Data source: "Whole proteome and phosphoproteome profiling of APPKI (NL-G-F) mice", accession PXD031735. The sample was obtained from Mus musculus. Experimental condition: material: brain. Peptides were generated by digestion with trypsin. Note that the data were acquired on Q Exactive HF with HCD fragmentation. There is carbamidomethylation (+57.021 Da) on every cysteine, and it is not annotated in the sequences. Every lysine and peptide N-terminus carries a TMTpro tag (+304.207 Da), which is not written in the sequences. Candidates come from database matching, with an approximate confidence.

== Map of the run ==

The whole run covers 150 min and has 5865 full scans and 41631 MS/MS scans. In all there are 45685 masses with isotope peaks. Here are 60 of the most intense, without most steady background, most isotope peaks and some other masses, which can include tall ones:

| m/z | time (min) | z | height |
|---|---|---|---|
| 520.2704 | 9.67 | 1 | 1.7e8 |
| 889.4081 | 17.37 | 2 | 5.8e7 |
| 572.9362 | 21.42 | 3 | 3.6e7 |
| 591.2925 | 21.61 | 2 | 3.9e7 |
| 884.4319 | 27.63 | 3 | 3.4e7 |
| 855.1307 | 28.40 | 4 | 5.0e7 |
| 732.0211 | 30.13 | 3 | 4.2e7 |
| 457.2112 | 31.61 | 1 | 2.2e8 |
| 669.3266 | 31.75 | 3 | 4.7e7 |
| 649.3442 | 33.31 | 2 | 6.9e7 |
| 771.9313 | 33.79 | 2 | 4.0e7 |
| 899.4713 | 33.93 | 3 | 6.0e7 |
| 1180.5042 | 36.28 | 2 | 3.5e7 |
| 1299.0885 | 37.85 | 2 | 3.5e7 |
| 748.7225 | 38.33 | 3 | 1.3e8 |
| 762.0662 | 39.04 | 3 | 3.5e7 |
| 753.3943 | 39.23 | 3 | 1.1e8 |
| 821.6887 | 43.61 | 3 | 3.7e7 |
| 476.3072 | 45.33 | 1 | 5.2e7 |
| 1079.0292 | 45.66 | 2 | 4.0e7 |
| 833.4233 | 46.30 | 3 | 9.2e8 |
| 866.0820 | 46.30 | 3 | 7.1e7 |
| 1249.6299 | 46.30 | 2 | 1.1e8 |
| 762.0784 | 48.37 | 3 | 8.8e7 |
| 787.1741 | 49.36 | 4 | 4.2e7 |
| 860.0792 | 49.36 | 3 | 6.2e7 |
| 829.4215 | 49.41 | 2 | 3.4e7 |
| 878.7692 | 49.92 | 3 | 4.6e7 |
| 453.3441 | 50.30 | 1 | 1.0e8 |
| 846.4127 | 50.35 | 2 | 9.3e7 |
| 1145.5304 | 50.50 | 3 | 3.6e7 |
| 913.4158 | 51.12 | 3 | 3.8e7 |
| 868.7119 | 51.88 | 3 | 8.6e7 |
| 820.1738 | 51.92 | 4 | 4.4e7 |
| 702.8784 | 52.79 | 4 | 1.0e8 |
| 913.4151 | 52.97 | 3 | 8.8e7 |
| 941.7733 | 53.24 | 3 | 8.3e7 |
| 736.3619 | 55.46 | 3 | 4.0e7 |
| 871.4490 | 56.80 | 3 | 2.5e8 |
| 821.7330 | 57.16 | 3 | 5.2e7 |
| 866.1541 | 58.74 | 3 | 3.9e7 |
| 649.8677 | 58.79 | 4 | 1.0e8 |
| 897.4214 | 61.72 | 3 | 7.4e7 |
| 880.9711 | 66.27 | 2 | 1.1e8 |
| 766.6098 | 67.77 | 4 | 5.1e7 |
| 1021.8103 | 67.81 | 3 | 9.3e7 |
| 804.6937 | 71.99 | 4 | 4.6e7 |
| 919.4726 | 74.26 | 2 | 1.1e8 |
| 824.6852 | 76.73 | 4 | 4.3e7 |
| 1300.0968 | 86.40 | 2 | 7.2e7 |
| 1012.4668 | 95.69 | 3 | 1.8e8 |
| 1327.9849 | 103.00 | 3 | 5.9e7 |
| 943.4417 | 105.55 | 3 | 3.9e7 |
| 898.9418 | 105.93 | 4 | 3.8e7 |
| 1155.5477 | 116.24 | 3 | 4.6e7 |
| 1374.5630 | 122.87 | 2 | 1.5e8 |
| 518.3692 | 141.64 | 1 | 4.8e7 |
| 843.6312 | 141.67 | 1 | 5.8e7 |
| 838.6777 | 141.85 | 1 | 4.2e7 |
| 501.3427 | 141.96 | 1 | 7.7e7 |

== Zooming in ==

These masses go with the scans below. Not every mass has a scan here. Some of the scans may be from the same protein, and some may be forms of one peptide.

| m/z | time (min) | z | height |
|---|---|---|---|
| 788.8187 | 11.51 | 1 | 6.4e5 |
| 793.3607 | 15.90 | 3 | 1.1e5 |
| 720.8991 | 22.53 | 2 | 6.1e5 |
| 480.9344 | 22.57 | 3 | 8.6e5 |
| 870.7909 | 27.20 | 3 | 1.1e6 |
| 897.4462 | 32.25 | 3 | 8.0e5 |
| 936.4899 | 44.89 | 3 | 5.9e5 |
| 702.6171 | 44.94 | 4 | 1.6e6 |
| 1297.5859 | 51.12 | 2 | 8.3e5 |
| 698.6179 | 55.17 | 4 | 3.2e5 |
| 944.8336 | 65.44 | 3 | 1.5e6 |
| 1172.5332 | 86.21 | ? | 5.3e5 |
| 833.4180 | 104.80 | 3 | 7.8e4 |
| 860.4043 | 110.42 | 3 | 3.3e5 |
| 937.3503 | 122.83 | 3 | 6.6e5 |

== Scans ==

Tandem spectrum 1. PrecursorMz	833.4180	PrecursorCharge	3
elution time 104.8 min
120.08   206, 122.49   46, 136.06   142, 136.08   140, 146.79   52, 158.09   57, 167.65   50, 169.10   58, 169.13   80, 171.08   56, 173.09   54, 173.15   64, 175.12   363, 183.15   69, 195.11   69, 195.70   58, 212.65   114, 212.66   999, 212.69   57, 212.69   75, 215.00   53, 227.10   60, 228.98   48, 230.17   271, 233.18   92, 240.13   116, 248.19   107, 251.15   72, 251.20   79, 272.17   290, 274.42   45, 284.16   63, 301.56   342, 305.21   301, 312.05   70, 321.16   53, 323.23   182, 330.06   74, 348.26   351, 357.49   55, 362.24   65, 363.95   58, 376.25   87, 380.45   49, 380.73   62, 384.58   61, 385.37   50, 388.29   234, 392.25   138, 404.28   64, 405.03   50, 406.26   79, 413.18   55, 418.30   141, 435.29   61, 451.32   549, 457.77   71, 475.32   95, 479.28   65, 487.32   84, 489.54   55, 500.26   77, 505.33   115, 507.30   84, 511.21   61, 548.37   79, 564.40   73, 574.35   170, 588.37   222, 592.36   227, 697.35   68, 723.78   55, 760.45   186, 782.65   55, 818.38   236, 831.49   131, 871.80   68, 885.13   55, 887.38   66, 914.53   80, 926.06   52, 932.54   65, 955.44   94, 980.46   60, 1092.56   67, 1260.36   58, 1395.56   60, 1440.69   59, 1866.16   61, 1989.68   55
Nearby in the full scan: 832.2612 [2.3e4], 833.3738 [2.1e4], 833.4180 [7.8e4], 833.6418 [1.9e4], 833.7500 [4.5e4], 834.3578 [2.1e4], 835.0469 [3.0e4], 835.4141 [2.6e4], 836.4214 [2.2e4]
Shortlist:
- SLSPAATVTAELHYEQGS[+79.9663]PR (confidence 99%)
What each peak is: 136.08 immonium Y, 158.09 y1-NH3, 175.12 y1, 240.13 int(PAA), 272.17 y2, 305.21 cleaved tag, 392.25 b1, 487.32 b2-H2O, 505.33 b2, 574.35 b3-H2O, 592.36 b3, 760.45 b5, 818.38 y7-H3PO4, 831.49 b6, 914.53 b7-H2O, 932.54 b7, 955.44 y8-H3PO4

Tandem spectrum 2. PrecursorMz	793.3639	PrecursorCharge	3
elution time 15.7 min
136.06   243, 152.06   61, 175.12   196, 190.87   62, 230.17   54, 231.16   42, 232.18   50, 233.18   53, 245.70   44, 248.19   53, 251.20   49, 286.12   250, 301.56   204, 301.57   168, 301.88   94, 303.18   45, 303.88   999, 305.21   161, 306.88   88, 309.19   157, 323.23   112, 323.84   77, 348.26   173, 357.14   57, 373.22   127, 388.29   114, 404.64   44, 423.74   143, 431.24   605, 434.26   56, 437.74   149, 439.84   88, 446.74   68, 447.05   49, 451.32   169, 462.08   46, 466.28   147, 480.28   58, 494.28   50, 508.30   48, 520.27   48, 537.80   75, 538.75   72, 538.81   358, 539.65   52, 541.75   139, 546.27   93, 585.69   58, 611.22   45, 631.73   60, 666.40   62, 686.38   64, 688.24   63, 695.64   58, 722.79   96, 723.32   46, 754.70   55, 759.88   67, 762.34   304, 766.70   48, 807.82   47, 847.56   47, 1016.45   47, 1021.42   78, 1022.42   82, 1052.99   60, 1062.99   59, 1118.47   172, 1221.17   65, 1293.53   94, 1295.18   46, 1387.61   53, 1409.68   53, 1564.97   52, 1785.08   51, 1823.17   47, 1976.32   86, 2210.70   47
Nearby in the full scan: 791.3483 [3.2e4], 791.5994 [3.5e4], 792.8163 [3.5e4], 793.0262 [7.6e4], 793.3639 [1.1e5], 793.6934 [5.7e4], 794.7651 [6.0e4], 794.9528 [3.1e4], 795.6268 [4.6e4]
Shortlist:
- RSS[+79.9663]QELSSPGSDSEDAGGAR with an M+1 precursor (confidence 65%)
- RS[+79.9663]SQELSSPGSDSEDAGGAR with an M+1 precursor (confidence 30%)
What each peak is for the first candidate: 175.12 y1, 231.16 b1^2, 303.18 y3, 305.21 cleaved tag, 309.19 b3-H3PO4^2, 357.14 int(PGSD), 373.22 b4-H3PO4^2, 431.24 y5, 437.74 b5-H3PO4^2, 494.28 b6-H3PO4^2, 537.80 b7-H3PO4^2, 546.27 y6, 762.34 y8, 1021.42 y11, 1022.42 y11 isotope, 1052.99 b19-H3PO4^2, 1118.47 y12, 1387.61 y15-H2O

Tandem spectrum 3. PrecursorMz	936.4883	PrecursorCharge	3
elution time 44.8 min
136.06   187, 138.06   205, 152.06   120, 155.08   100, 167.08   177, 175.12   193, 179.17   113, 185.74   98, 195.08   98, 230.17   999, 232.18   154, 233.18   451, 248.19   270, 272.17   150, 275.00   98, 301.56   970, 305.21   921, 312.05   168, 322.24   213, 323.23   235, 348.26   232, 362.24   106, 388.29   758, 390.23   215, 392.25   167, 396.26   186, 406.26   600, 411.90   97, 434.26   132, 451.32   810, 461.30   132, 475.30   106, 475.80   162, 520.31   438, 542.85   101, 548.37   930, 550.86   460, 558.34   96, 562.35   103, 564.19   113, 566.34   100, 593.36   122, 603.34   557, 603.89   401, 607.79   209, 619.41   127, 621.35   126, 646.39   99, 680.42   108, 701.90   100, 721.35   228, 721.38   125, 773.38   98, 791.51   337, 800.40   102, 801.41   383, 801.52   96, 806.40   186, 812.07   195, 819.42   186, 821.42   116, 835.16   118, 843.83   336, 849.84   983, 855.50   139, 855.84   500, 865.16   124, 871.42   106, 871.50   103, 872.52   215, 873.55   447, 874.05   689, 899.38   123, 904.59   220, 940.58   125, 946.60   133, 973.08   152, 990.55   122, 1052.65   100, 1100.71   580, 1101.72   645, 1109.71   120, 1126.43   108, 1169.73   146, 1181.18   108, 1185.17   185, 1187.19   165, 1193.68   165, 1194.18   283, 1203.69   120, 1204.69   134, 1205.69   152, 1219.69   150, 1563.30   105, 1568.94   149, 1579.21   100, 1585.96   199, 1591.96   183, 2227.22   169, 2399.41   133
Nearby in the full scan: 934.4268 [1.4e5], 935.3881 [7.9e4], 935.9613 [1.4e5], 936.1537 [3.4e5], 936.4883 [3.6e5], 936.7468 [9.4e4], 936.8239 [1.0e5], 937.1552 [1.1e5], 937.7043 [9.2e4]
Shortlist:
- TNTM[+15.9949]N[+0.9840]GS[+79.9663]KS[+79.9663]PVISRPK with an M+1 precursor (confidence 80%)
- TNT[+79.9663]M[+15.9949]NGSKS[+79.9663]PVISRPK with an M+2 precursor (confidence 5%)
- something unlisted (confidence 15%)
What each peak is for the first candidate: 305.21 cleaved tag, 396.26 y4^2, 406.26 b1, 451.32 y1, 520.31 b2, 548.37 y2, 550.86 y7^2, 593.36 a3, 603.34 b3-H2O, 621.35 b3, 721.38 b8-H3PO4^2, 791.51 y4, 801.52 y9-H3PO4^2, 819.42 b5-CH4SO, 904.59 y5, 1100.71 y7, 1101.72 y7 isotope, 1169.73 y8-H3PO4

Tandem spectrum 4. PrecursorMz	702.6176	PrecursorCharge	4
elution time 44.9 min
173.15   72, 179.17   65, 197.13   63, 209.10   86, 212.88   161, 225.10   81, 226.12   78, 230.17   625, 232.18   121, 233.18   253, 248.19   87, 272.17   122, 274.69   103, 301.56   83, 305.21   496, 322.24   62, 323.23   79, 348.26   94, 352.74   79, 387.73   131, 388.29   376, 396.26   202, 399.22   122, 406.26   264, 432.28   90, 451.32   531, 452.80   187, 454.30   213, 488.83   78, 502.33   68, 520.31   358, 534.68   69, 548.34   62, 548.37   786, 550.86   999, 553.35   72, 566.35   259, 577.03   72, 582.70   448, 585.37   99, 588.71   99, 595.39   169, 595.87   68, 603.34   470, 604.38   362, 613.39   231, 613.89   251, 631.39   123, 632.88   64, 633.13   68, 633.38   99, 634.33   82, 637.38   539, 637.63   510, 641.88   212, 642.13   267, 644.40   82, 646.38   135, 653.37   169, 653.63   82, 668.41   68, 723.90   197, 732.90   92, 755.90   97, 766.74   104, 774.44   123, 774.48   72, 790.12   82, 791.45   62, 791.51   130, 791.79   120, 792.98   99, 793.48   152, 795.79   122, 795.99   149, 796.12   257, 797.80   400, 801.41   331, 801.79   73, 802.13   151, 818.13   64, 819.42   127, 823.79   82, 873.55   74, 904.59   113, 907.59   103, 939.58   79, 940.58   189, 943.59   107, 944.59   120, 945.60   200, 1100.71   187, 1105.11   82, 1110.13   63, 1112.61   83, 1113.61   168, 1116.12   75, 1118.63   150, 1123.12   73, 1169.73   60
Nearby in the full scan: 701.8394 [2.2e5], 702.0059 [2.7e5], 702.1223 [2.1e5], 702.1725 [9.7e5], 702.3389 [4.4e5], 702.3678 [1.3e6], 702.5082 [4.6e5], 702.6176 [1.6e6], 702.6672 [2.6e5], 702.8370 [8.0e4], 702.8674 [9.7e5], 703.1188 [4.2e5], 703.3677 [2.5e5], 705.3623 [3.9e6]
Shortlist:
- TNT[+79.9663]M[+15.9949]NGSKS[+79.9663]PVISRPK with an M+2 precursor (confidence 65%)
- TNT[+79.9663]M[+15.9949]N[+0.9840]GS[+79.9663]KSPVISRPK with an M+1 precursor (confidence 20%)
- something unlisted (confidence 15%)
What each peak is for the first candidate: 274.69 y2^2, 305.21 cleaved tag, 352.74 y3^2, 396.26 y4^2, 406.26 b1, 451.32 y1, 452.80 y5^2, 502.33 y6^2, 520.31 b2, 548.37 y2, 550.86 y7^2, 553.35 int(PVISR), 585.37 y8-H3PO4^2, 603.34 b3-H3PO4, 653.37 y12^3, 774.48 y4-NH3, 791.51 y4, 873.55 y11-H3PO4^2, 904.59 y5, 1100.71 y7, 1169.73 y8-H3PO4

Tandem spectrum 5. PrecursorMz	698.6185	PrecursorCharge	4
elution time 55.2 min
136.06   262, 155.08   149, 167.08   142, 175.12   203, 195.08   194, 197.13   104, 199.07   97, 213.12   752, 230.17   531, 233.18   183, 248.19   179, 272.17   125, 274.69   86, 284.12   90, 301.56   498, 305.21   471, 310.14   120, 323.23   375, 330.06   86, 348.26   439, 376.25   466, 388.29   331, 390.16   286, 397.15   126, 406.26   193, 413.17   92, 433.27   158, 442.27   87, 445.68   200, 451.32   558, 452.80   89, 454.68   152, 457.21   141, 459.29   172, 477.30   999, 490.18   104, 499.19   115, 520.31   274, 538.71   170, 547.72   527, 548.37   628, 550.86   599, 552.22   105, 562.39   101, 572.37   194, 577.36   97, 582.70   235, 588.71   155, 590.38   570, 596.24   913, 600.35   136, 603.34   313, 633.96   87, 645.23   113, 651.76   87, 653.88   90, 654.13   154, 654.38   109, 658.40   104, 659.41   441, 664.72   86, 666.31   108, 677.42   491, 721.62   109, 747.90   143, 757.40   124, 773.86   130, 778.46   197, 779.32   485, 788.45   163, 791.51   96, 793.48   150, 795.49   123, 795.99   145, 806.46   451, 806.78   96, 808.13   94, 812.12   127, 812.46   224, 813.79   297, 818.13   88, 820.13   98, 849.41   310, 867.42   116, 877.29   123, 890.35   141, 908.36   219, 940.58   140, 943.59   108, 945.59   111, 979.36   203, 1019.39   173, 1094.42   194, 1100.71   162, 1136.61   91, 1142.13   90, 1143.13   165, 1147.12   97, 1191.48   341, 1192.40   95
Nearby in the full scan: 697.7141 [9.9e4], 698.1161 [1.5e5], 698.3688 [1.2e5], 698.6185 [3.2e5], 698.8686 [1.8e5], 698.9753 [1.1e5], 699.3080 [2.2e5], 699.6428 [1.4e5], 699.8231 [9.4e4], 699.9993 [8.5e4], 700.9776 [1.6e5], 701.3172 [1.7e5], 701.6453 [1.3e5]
Shortlist:
- TNT[+79.9663]MN[+0.9840]GS[+79.9663]KSPVISRPK with an M+1 precursor (confidence 65%)
- something unlisted (confidence 35%)
What each peak is: 274.69 y2^2, 305.21 cleaved tag, 406.26 b1, 451.32 y1, 452.80 y5^2, 520.31 b2, 548.37 y2, 550.86 y7^2, 603.34 b3-H3PO4, 791.51 y4, 849.41 b5-H3PO4, 1100.71 y7

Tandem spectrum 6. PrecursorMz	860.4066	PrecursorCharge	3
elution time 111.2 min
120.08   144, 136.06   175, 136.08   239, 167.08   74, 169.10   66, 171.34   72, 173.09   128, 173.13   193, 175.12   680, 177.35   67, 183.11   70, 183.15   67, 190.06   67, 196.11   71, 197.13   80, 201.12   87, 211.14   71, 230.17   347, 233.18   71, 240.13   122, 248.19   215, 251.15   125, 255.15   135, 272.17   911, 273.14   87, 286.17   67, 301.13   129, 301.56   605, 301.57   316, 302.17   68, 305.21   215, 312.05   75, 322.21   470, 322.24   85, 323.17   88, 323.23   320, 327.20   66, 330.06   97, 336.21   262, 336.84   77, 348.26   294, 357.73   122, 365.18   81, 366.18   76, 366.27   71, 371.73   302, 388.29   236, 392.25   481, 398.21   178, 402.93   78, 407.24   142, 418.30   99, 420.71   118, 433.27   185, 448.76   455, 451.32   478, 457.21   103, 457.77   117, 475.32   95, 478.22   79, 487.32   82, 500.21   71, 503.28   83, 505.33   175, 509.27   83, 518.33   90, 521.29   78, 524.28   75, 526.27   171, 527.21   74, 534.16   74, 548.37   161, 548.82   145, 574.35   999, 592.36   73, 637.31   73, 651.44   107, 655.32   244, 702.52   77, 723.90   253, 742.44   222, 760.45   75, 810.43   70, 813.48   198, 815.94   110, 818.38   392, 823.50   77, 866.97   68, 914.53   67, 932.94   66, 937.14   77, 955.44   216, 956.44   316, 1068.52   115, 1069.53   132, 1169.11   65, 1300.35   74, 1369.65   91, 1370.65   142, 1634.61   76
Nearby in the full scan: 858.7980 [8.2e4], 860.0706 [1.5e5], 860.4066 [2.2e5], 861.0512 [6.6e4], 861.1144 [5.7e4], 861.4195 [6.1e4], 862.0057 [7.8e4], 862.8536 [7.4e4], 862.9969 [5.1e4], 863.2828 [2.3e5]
Shortlist:
- SLS[+79.9663]PAATVTAELHYEQGS[+79.9663]PR with an M+1 precursor (confidence 90%)
What each peak is: 136.08 immonium Y, 175.12 y1, 240.13 int(PAA), 255.15 y2-NH3, 272.17 y2, 302.17 int(TVT), 305.21 cleaved tag, 392.25 b1, 398.21 y4-H3PO4, 478.22 y8-H3PO4^2, 487.32 b2-H2O, 505.33 b2, 526.27 y5-H3PO4, 527.21 y8^2, 574.35 b3-H3PO4, 655.32 y6-H3PO4, 742.44 b5-H3PO4, 813.48 b6-H3PO4, 818.38 y7-H3PO4, 914.53 b7-H3PO4, 955.44 y8-H3PO4, 956.44 y8-H3PO4 isotope, 1068.52 y9-H3PO4, 1069.53 y9-H3PO4 isotope, 1369.65 y12-H3PO4, 1370.65 y12-H3PO4 isotope

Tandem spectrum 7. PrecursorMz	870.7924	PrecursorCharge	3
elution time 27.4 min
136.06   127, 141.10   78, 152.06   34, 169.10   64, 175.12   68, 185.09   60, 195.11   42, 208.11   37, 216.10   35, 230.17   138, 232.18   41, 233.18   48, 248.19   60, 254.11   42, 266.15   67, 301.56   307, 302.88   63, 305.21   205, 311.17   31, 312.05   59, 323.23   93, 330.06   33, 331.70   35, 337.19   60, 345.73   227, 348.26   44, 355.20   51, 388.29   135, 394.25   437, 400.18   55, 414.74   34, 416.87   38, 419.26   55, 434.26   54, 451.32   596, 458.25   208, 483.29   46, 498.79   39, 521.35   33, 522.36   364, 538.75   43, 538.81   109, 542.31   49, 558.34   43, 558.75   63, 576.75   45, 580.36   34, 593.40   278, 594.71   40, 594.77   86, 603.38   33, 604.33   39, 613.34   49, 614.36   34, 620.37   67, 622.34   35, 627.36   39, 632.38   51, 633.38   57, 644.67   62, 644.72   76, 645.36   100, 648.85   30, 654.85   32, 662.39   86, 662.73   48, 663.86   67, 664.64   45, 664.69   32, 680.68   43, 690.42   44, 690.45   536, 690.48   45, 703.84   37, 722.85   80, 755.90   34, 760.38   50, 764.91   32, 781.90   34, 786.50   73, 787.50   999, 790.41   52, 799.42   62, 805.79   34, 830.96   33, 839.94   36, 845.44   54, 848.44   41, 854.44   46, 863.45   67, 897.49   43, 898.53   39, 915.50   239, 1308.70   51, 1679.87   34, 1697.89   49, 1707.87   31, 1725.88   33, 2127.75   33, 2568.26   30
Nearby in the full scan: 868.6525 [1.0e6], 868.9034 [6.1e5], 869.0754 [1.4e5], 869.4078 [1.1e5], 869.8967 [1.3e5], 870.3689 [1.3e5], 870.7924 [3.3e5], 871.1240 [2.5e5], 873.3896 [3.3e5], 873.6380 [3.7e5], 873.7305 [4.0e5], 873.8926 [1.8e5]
Shortlist:
- NSRPS[+79.9663]SPVNTPSSQPPAAK (confidence 60%)
- NSRPSS[+79.9663]PVNTPSSQPPAAK (confidence 35%)
What each peak is for the first candidate: 141.10 int(PA-CO), 169.10 int(PA), 185.09 int(SP), 195.11 int(PP), 216.10 int(NT), 266.15 int(PPA), 305.21 cleaved tag, 311.17 int(PVN), 331.70 b3^2, 337.19 int(PPAA), 345.73 y4^2, 394.25 y5^2, 400.18 int(NTPS), 414.74 b5-H3PO4^2, 419.26 b1, 451.32 y1, 458.25 b6-H3PO4^2, 522.36 y2, 593.40 y3, 613.34 b9-H3PO4^2, 645.36 b3-NH3, 662.39 b3, 663.86 b10-H3PO4^2, 690.45 y4, 703.84 b10-H2O^2, 755.90 b12-H3PO4^2, 787.50 y5, 799.42 b13-H3PO4^2, 863.45 b14-H3PO4^2, 898.53 y6-NH3, 915.50 b6-H3PO4, 1725.88 b14-H3PO4

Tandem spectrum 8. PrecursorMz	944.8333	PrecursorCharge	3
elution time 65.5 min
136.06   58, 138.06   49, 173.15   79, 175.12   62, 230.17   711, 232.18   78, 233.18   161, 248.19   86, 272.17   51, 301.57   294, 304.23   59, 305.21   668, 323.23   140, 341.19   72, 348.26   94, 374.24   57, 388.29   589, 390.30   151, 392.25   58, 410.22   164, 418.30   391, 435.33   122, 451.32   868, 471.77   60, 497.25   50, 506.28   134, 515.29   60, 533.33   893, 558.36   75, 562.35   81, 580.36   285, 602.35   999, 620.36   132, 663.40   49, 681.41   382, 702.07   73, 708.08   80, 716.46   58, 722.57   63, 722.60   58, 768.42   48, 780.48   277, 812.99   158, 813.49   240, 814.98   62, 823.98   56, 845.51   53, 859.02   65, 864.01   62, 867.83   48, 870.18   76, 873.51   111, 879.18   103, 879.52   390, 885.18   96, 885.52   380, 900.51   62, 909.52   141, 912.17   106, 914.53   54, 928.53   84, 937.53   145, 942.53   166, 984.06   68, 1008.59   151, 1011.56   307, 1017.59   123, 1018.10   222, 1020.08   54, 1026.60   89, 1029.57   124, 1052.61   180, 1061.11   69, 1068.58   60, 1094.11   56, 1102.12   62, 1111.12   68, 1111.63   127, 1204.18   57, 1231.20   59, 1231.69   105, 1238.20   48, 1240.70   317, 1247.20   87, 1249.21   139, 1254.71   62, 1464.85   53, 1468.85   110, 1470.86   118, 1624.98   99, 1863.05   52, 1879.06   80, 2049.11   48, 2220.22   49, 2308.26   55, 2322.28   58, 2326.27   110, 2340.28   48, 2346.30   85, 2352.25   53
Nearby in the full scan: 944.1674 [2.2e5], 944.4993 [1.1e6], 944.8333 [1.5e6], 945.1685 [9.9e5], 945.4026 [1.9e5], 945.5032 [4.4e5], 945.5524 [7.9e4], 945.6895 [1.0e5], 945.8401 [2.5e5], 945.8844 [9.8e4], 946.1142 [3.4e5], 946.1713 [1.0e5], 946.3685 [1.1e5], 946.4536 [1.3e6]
Shortlist:
- LDS[+79.9663]PSRS[+79.9663]PSKVEVTEK with an M+1 precursor (confidence 35%)
- LDS[+79.9663]PSRSPS[+79.9663]KVEVTEK with an M+1 precursor (confidence 25%)
- LDSPS[+79.9663]RS[+79.9663]PSKVEVTEK with an M+1 precursor (confidence 20%)
- LDSPS[+79.9663]RSPS[+79.9663]KVEVTEK with an M+1 precursor (confidence 10%)
What each peak is for the first candidate: 305.21 cleaved tag, 341.19 int(PSR), 390.30 a1, 418.30 b1, 451.32 y1, 471.77 b6-H3PO4^2, 533.33 b2, 562.35 y2-H2O, 580.36 y2, 602.35 b3-H3PO4, 663.40 y3-H2O, 681.41 y3, 716.46 int(PSKV), 780.48 y4, 812.99 y9^2, 813.49 y9^2 isotope, 845.51 int(PSKVE), 909.52 y5, 942.53 b6-H3PO4, 1008.59 y6, 1017.59 y13-H3PO4^2, 1018.10 y13-H3PO4^2 isotope, 1624.98 y9

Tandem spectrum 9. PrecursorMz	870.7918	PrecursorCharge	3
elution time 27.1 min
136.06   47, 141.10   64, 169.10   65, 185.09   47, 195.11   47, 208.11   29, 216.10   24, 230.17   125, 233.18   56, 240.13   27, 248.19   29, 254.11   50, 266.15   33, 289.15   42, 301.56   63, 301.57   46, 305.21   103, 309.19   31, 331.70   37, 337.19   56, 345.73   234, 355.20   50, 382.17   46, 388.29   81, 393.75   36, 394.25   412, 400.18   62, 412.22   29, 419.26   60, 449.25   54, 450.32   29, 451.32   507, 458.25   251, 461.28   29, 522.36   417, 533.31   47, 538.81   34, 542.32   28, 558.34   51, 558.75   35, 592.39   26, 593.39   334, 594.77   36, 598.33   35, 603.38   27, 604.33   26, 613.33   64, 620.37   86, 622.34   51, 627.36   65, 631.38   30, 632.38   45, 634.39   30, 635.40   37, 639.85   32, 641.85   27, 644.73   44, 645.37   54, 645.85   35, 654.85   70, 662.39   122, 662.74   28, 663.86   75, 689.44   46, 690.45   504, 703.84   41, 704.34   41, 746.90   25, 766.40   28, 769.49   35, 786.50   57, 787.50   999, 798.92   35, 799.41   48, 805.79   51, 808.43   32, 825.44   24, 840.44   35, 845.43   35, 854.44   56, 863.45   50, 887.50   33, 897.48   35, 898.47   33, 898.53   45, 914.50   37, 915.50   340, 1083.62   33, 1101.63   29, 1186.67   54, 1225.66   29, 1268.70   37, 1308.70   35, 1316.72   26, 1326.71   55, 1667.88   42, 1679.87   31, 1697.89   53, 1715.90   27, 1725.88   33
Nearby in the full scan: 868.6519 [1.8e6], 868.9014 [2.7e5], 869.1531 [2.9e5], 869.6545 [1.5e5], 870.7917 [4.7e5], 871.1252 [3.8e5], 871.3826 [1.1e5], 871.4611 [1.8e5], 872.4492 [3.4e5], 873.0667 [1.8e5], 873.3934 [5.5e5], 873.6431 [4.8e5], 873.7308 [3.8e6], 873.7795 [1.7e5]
Shortlist:
- NSRPSS[+79.9663]PVNTPSSQPPAAK (confidence 85%)
- NSRPS[+79.9663]SPVNTPSSQPPAAK (confidence 15%)
What each peak is for the first candidate: 141.10 int(PA-CO), 169.10 int(PA), 185.09 int(PS), 195.11 int(PP), 216.10 int(NT), 240.13 int(PAA), 266.15 int(PPA), 305.21 cleaved tag, 331.70 b3^2, 337.19 int(PPAA), 345.73 y4^2, 394.25 y5^2, 400.18 int(NTPS), 412.22 int(PVNT), 419.26 b1, 451.32 y1, 458.25 b6-H3PO4^2, 522.36 y2, 593.39 y3, 613.33 b9-H3PO4^2, 634.39 a3, 645.37 b3-NH3, 662.39 b3, 663.86 b10-H3PO4^2, 690.45 y4, 703.84 b10-H2O^2, 704.34 b10-H2O^2 isotope, 787.50 y5, 799.41 b13-H3PO4^2, 863.45 b14-H3PO4^2, 898.53 y6-NH3, 915.50 b6-H3PO4, 1186.67 y9, 1225.66 b9-H3PO4, 1326.71 b10-H3PO4, 1725.88 b14-H3PO4

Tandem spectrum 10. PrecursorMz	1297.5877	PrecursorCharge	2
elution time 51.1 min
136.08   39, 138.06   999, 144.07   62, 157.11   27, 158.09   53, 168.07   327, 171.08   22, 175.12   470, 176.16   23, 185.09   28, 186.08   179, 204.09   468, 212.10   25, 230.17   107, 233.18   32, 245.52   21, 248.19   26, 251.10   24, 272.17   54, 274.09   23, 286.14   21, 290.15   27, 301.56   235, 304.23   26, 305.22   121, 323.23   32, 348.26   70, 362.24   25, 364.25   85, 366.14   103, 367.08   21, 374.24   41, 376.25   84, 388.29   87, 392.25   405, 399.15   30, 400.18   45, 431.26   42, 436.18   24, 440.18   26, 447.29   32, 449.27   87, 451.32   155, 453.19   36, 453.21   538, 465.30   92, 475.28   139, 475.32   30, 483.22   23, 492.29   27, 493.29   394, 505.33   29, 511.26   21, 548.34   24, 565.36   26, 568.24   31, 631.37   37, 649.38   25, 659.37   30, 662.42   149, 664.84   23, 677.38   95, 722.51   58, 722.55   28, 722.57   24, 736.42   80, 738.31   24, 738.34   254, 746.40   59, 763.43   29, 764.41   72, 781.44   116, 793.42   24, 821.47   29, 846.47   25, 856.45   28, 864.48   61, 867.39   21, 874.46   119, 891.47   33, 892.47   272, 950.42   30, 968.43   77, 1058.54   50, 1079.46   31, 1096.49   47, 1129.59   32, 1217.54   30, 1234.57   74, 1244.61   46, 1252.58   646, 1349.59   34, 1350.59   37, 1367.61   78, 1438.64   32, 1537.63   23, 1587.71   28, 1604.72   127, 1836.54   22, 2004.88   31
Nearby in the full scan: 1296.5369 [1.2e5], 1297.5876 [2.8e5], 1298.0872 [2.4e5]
Shortlist:
- STPSSQPS[+79.9663]AN[+0.9840]GVQTEGLDYDR (confidence 90%)
What each peak is: 136.08 immonium Y, 157.11 y1-H2O, 158.09 y1-NH3, 175.12 y1, 185.09 int(PS), 286.14 int(TPS), 290.15 y2, 305.22 cleaved tag, 364.25 a1, 392.25 b1, 400.18 int(PSSQ), 436.18 y3-NH3, 453.21 y3, 465.30 a2, 475.28 b2-H2O, 493.29 b2, 568.24 y4, 649.38 a4, 659.37 b4-H2O, 677.38 b4, 736.42 a5, 738.34 y6, 746.40 b5-H2O, 764.41 b5, 864.48 a6, 867.39 y7, 874.46 b6-H2O, 892.47 b6, 950.42 y8-H2O, 968.43 y8, 1058.54 b8-H3PO4, 1079.46 y9-NH3, 1096.49 y9, 1129.59 b9-H3PO4, 1234.57 y11-H2O, 1244.61 b10-H3PO4, 1252.58 y11, 1349.59 y12-H2O, 1350.59 y12-NH3, 1367.61 y12, 1438.64 y13, 1604.72 y15-H3PO4

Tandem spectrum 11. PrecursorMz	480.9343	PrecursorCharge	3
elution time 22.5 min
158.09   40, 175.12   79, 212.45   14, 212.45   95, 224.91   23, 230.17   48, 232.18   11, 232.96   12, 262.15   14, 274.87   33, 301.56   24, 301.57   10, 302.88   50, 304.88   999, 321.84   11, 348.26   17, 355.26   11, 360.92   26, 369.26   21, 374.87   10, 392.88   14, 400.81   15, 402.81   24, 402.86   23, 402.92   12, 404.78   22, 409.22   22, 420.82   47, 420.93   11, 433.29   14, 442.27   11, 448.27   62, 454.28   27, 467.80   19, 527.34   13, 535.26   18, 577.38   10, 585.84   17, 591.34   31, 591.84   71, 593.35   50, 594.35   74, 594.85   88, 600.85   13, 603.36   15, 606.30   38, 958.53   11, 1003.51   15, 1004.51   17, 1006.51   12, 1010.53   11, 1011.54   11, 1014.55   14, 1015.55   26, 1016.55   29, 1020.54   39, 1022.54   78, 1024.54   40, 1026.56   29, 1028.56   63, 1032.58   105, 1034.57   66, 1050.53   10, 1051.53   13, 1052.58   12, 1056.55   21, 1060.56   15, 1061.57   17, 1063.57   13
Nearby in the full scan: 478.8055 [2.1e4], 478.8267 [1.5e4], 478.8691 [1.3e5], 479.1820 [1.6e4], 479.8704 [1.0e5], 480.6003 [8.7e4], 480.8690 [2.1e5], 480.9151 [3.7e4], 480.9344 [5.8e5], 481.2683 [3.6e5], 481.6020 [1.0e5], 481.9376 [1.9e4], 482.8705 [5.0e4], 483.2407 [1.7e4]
Shortlist:
- KAGS[+79.9663]FSR (confidence 85%)
- something unlisted (confidence 15%)
What each peak is: 158.09 y1-NH3, 175.12 y1, 262.15 y2, 369.26 b1^2, 404.78 b2^2, 409.22 y3, 433.29 b3^2, 448.27 precursor-H3PO4^3, 467.80 b4-H3PO4^2, 535.26 y5-H3PO4, 606.30 y6-H3PO4, 1015.55 b4-NH3, 1016.55 b4-NH3 isotope, 1032.58 b4

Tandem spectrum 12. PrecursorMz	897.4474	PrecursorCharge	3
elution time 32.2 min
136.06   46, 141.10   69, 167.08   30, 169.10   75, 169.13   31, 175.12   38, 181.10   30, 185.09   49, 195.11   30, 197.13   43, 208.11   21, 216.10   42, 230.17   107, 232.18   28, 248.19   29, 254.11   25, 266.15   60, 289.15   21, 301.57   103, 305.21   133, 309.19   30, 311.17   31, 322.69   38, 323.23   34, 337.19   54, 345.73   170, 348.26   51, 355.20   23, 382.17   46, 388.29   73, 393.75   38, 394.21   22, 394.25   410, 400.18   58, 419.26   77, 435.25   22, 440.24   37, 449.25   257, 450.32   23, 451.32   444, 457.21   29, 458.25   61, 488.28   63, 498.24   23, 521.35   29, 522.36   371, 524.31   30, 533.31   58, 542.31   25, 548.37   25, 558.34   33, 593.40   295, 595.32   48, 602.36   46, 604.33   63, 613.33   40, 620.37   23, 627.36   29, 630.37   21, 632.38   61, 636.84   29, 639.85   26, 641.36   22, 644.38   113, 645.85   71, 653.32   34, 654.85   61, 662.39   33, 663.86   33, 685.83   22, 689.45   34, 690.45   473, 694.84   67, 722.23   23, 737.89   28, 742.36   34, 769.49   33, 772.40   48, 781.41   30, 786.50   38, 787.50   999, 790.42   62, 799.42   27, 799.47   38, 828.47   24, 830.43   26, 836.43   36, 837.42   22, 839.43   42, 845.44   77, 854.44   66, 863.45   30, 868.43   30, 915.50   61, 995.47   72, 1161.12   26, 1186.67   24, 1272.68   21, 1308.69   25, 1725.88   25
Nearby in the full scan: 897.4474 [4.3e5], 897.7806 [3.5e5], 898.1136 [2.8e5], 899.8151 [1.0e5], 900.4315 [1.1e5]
Shortlist:
- NS[+79.9663]RPSSPVNT[+79.9663]PSSQPPAAK (confidence 45%)
- NS[+79.9663]RPSSPVNTPSS[+79.9663]QPPAAK (confidence 15%)
- NS[+79.9663]RPSSPVNTPS[+79.9663]SQPPAAK (confidence 15%)
- NSRPSS[+79.9663]PVNT[+79.9663]PSSQPPAAK (confidence 10%)
What each peak is for the first candidate: 141.10 int(PA-CO), 167.08 int(PS-H2O), 169.10 int(PA), 169.13 int(PV-CO), 185.09 int(PS), 195.11 int(PP), 197.13 int(PV), 216.10 int(SQ), 266.15 int(PPA), 305.21 cleaved tag, 311.17 int(PVN), 322.69 b3-H3PO4^2, 337.19 int(PPAA), 345.73 y4^2, 394.21 int(QPPA), 394.25 y5^2, 400.18 int(PSSQ), 419.26 b1, 451.32 y1, 458.25 b6-H3PO4^2, 488.28 b2-H3PO4, 498.24 b6-H2O^2, 522.36 y2, 593.40 y3, 613.33 b9-H3PO4^2, 644.38 b3-H3PO4, 653.32 b9-H2O^2, 690.45 y4, 742.36 b3, 787.50 y5, 828.47 b5-H3PO4, 830.43 y13-H2O^2, 839.43 y13^2, 915.50 b6-H3PO4, 995.47 b6-H2O, 1186.67 y9

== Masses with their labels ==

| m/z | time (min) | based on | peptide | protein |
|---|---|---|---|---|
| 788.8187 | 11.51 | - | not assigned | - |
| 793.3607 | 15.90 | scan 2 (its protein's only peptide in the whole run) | RSS[+79.9663]QELSSPGSDSEDAGGAR with an M+1 precursor (site uncertain) | Mapk8ip2 (rests on one peptide) |
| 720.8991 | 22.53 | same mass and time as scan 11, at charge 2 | KAGS[+79.9663]FSR | C2cd2l |
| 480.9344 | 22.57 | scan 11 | KAGS[+79.9663]FSR | C2cd2l |
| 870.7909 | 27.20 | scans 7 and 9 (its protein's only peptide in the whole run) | NSRPSS[+79.9663]PVNTPSSQPPAAK (site uncertain) | Enah (rests on one peptide) |
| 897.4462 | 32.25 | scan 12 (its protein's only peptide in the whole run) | NS[+79.9663]RPSSPVNT[+79.9663]PSSQPPAAK (site uncertain) | Enah (rests on one peptide) |
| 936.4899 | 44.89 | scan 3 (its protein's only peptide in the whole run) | TNTM[+15.9949]N[+0.9840]GS[+79.9663]KS[+79.9663]PVISRPK with an M+1 precursor (modification uncertain) | Enah (rests on one peptide) |
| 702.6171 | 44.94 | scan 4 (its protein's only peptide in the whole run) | TNT[+79.9663]M[+15.9949]NGSKS[+79.9663]PVISRPK with an M+2 precursor (modification uncertain) | Enah (rests on one peptide) |
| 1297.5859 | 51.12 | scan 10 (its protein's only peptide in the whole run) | STPSSQPS[+79.9663]AN[+0.9840]GVQTEGLDYDR | Enah (rests on one peptide) |
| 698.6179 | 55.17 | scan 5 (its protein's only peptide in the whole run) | TNT[+79.9663]MN[+0.9840]GS[+79.9663]KSPVISRPK with an M+1 precursor (uncertain) | Enah, if the peptide is right (rests on one peptide) |
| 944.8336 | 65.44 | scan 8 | LDS[+79.9663]PSRS[+79.9663]PSKVEVTEK with an M+1 precursor (site uncertain) | C2cd2l |
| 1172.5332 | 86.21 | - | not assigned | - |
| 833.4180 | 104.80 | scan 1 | SLSPAATVTAELHYEQGS[+79.9663]PR | C2cd2l |
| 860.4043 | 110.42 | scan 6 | SLS[+79.9663]PAATVTAELHYEQGS[+79.9663]PR with an M+1 precursor | C2cd2l |
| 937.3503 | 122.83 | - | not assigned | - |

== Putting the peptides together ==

- Scans 1, 6, 8 and 11: 3 peptides of Phospholipid transfer protein C2CD2L (C2cd2l, Q80X80). These scans cover residues 394-413, 462-477 and 678-684 of its 706 residues.
- Scans 3, 4, 7, 9, 10 and 12: 3 peptides of Protein enabled homolog (Enah, Q03173). These scans cover residues 350-368 and 732-768 of its 802 residues. Scan 5 may belong here too.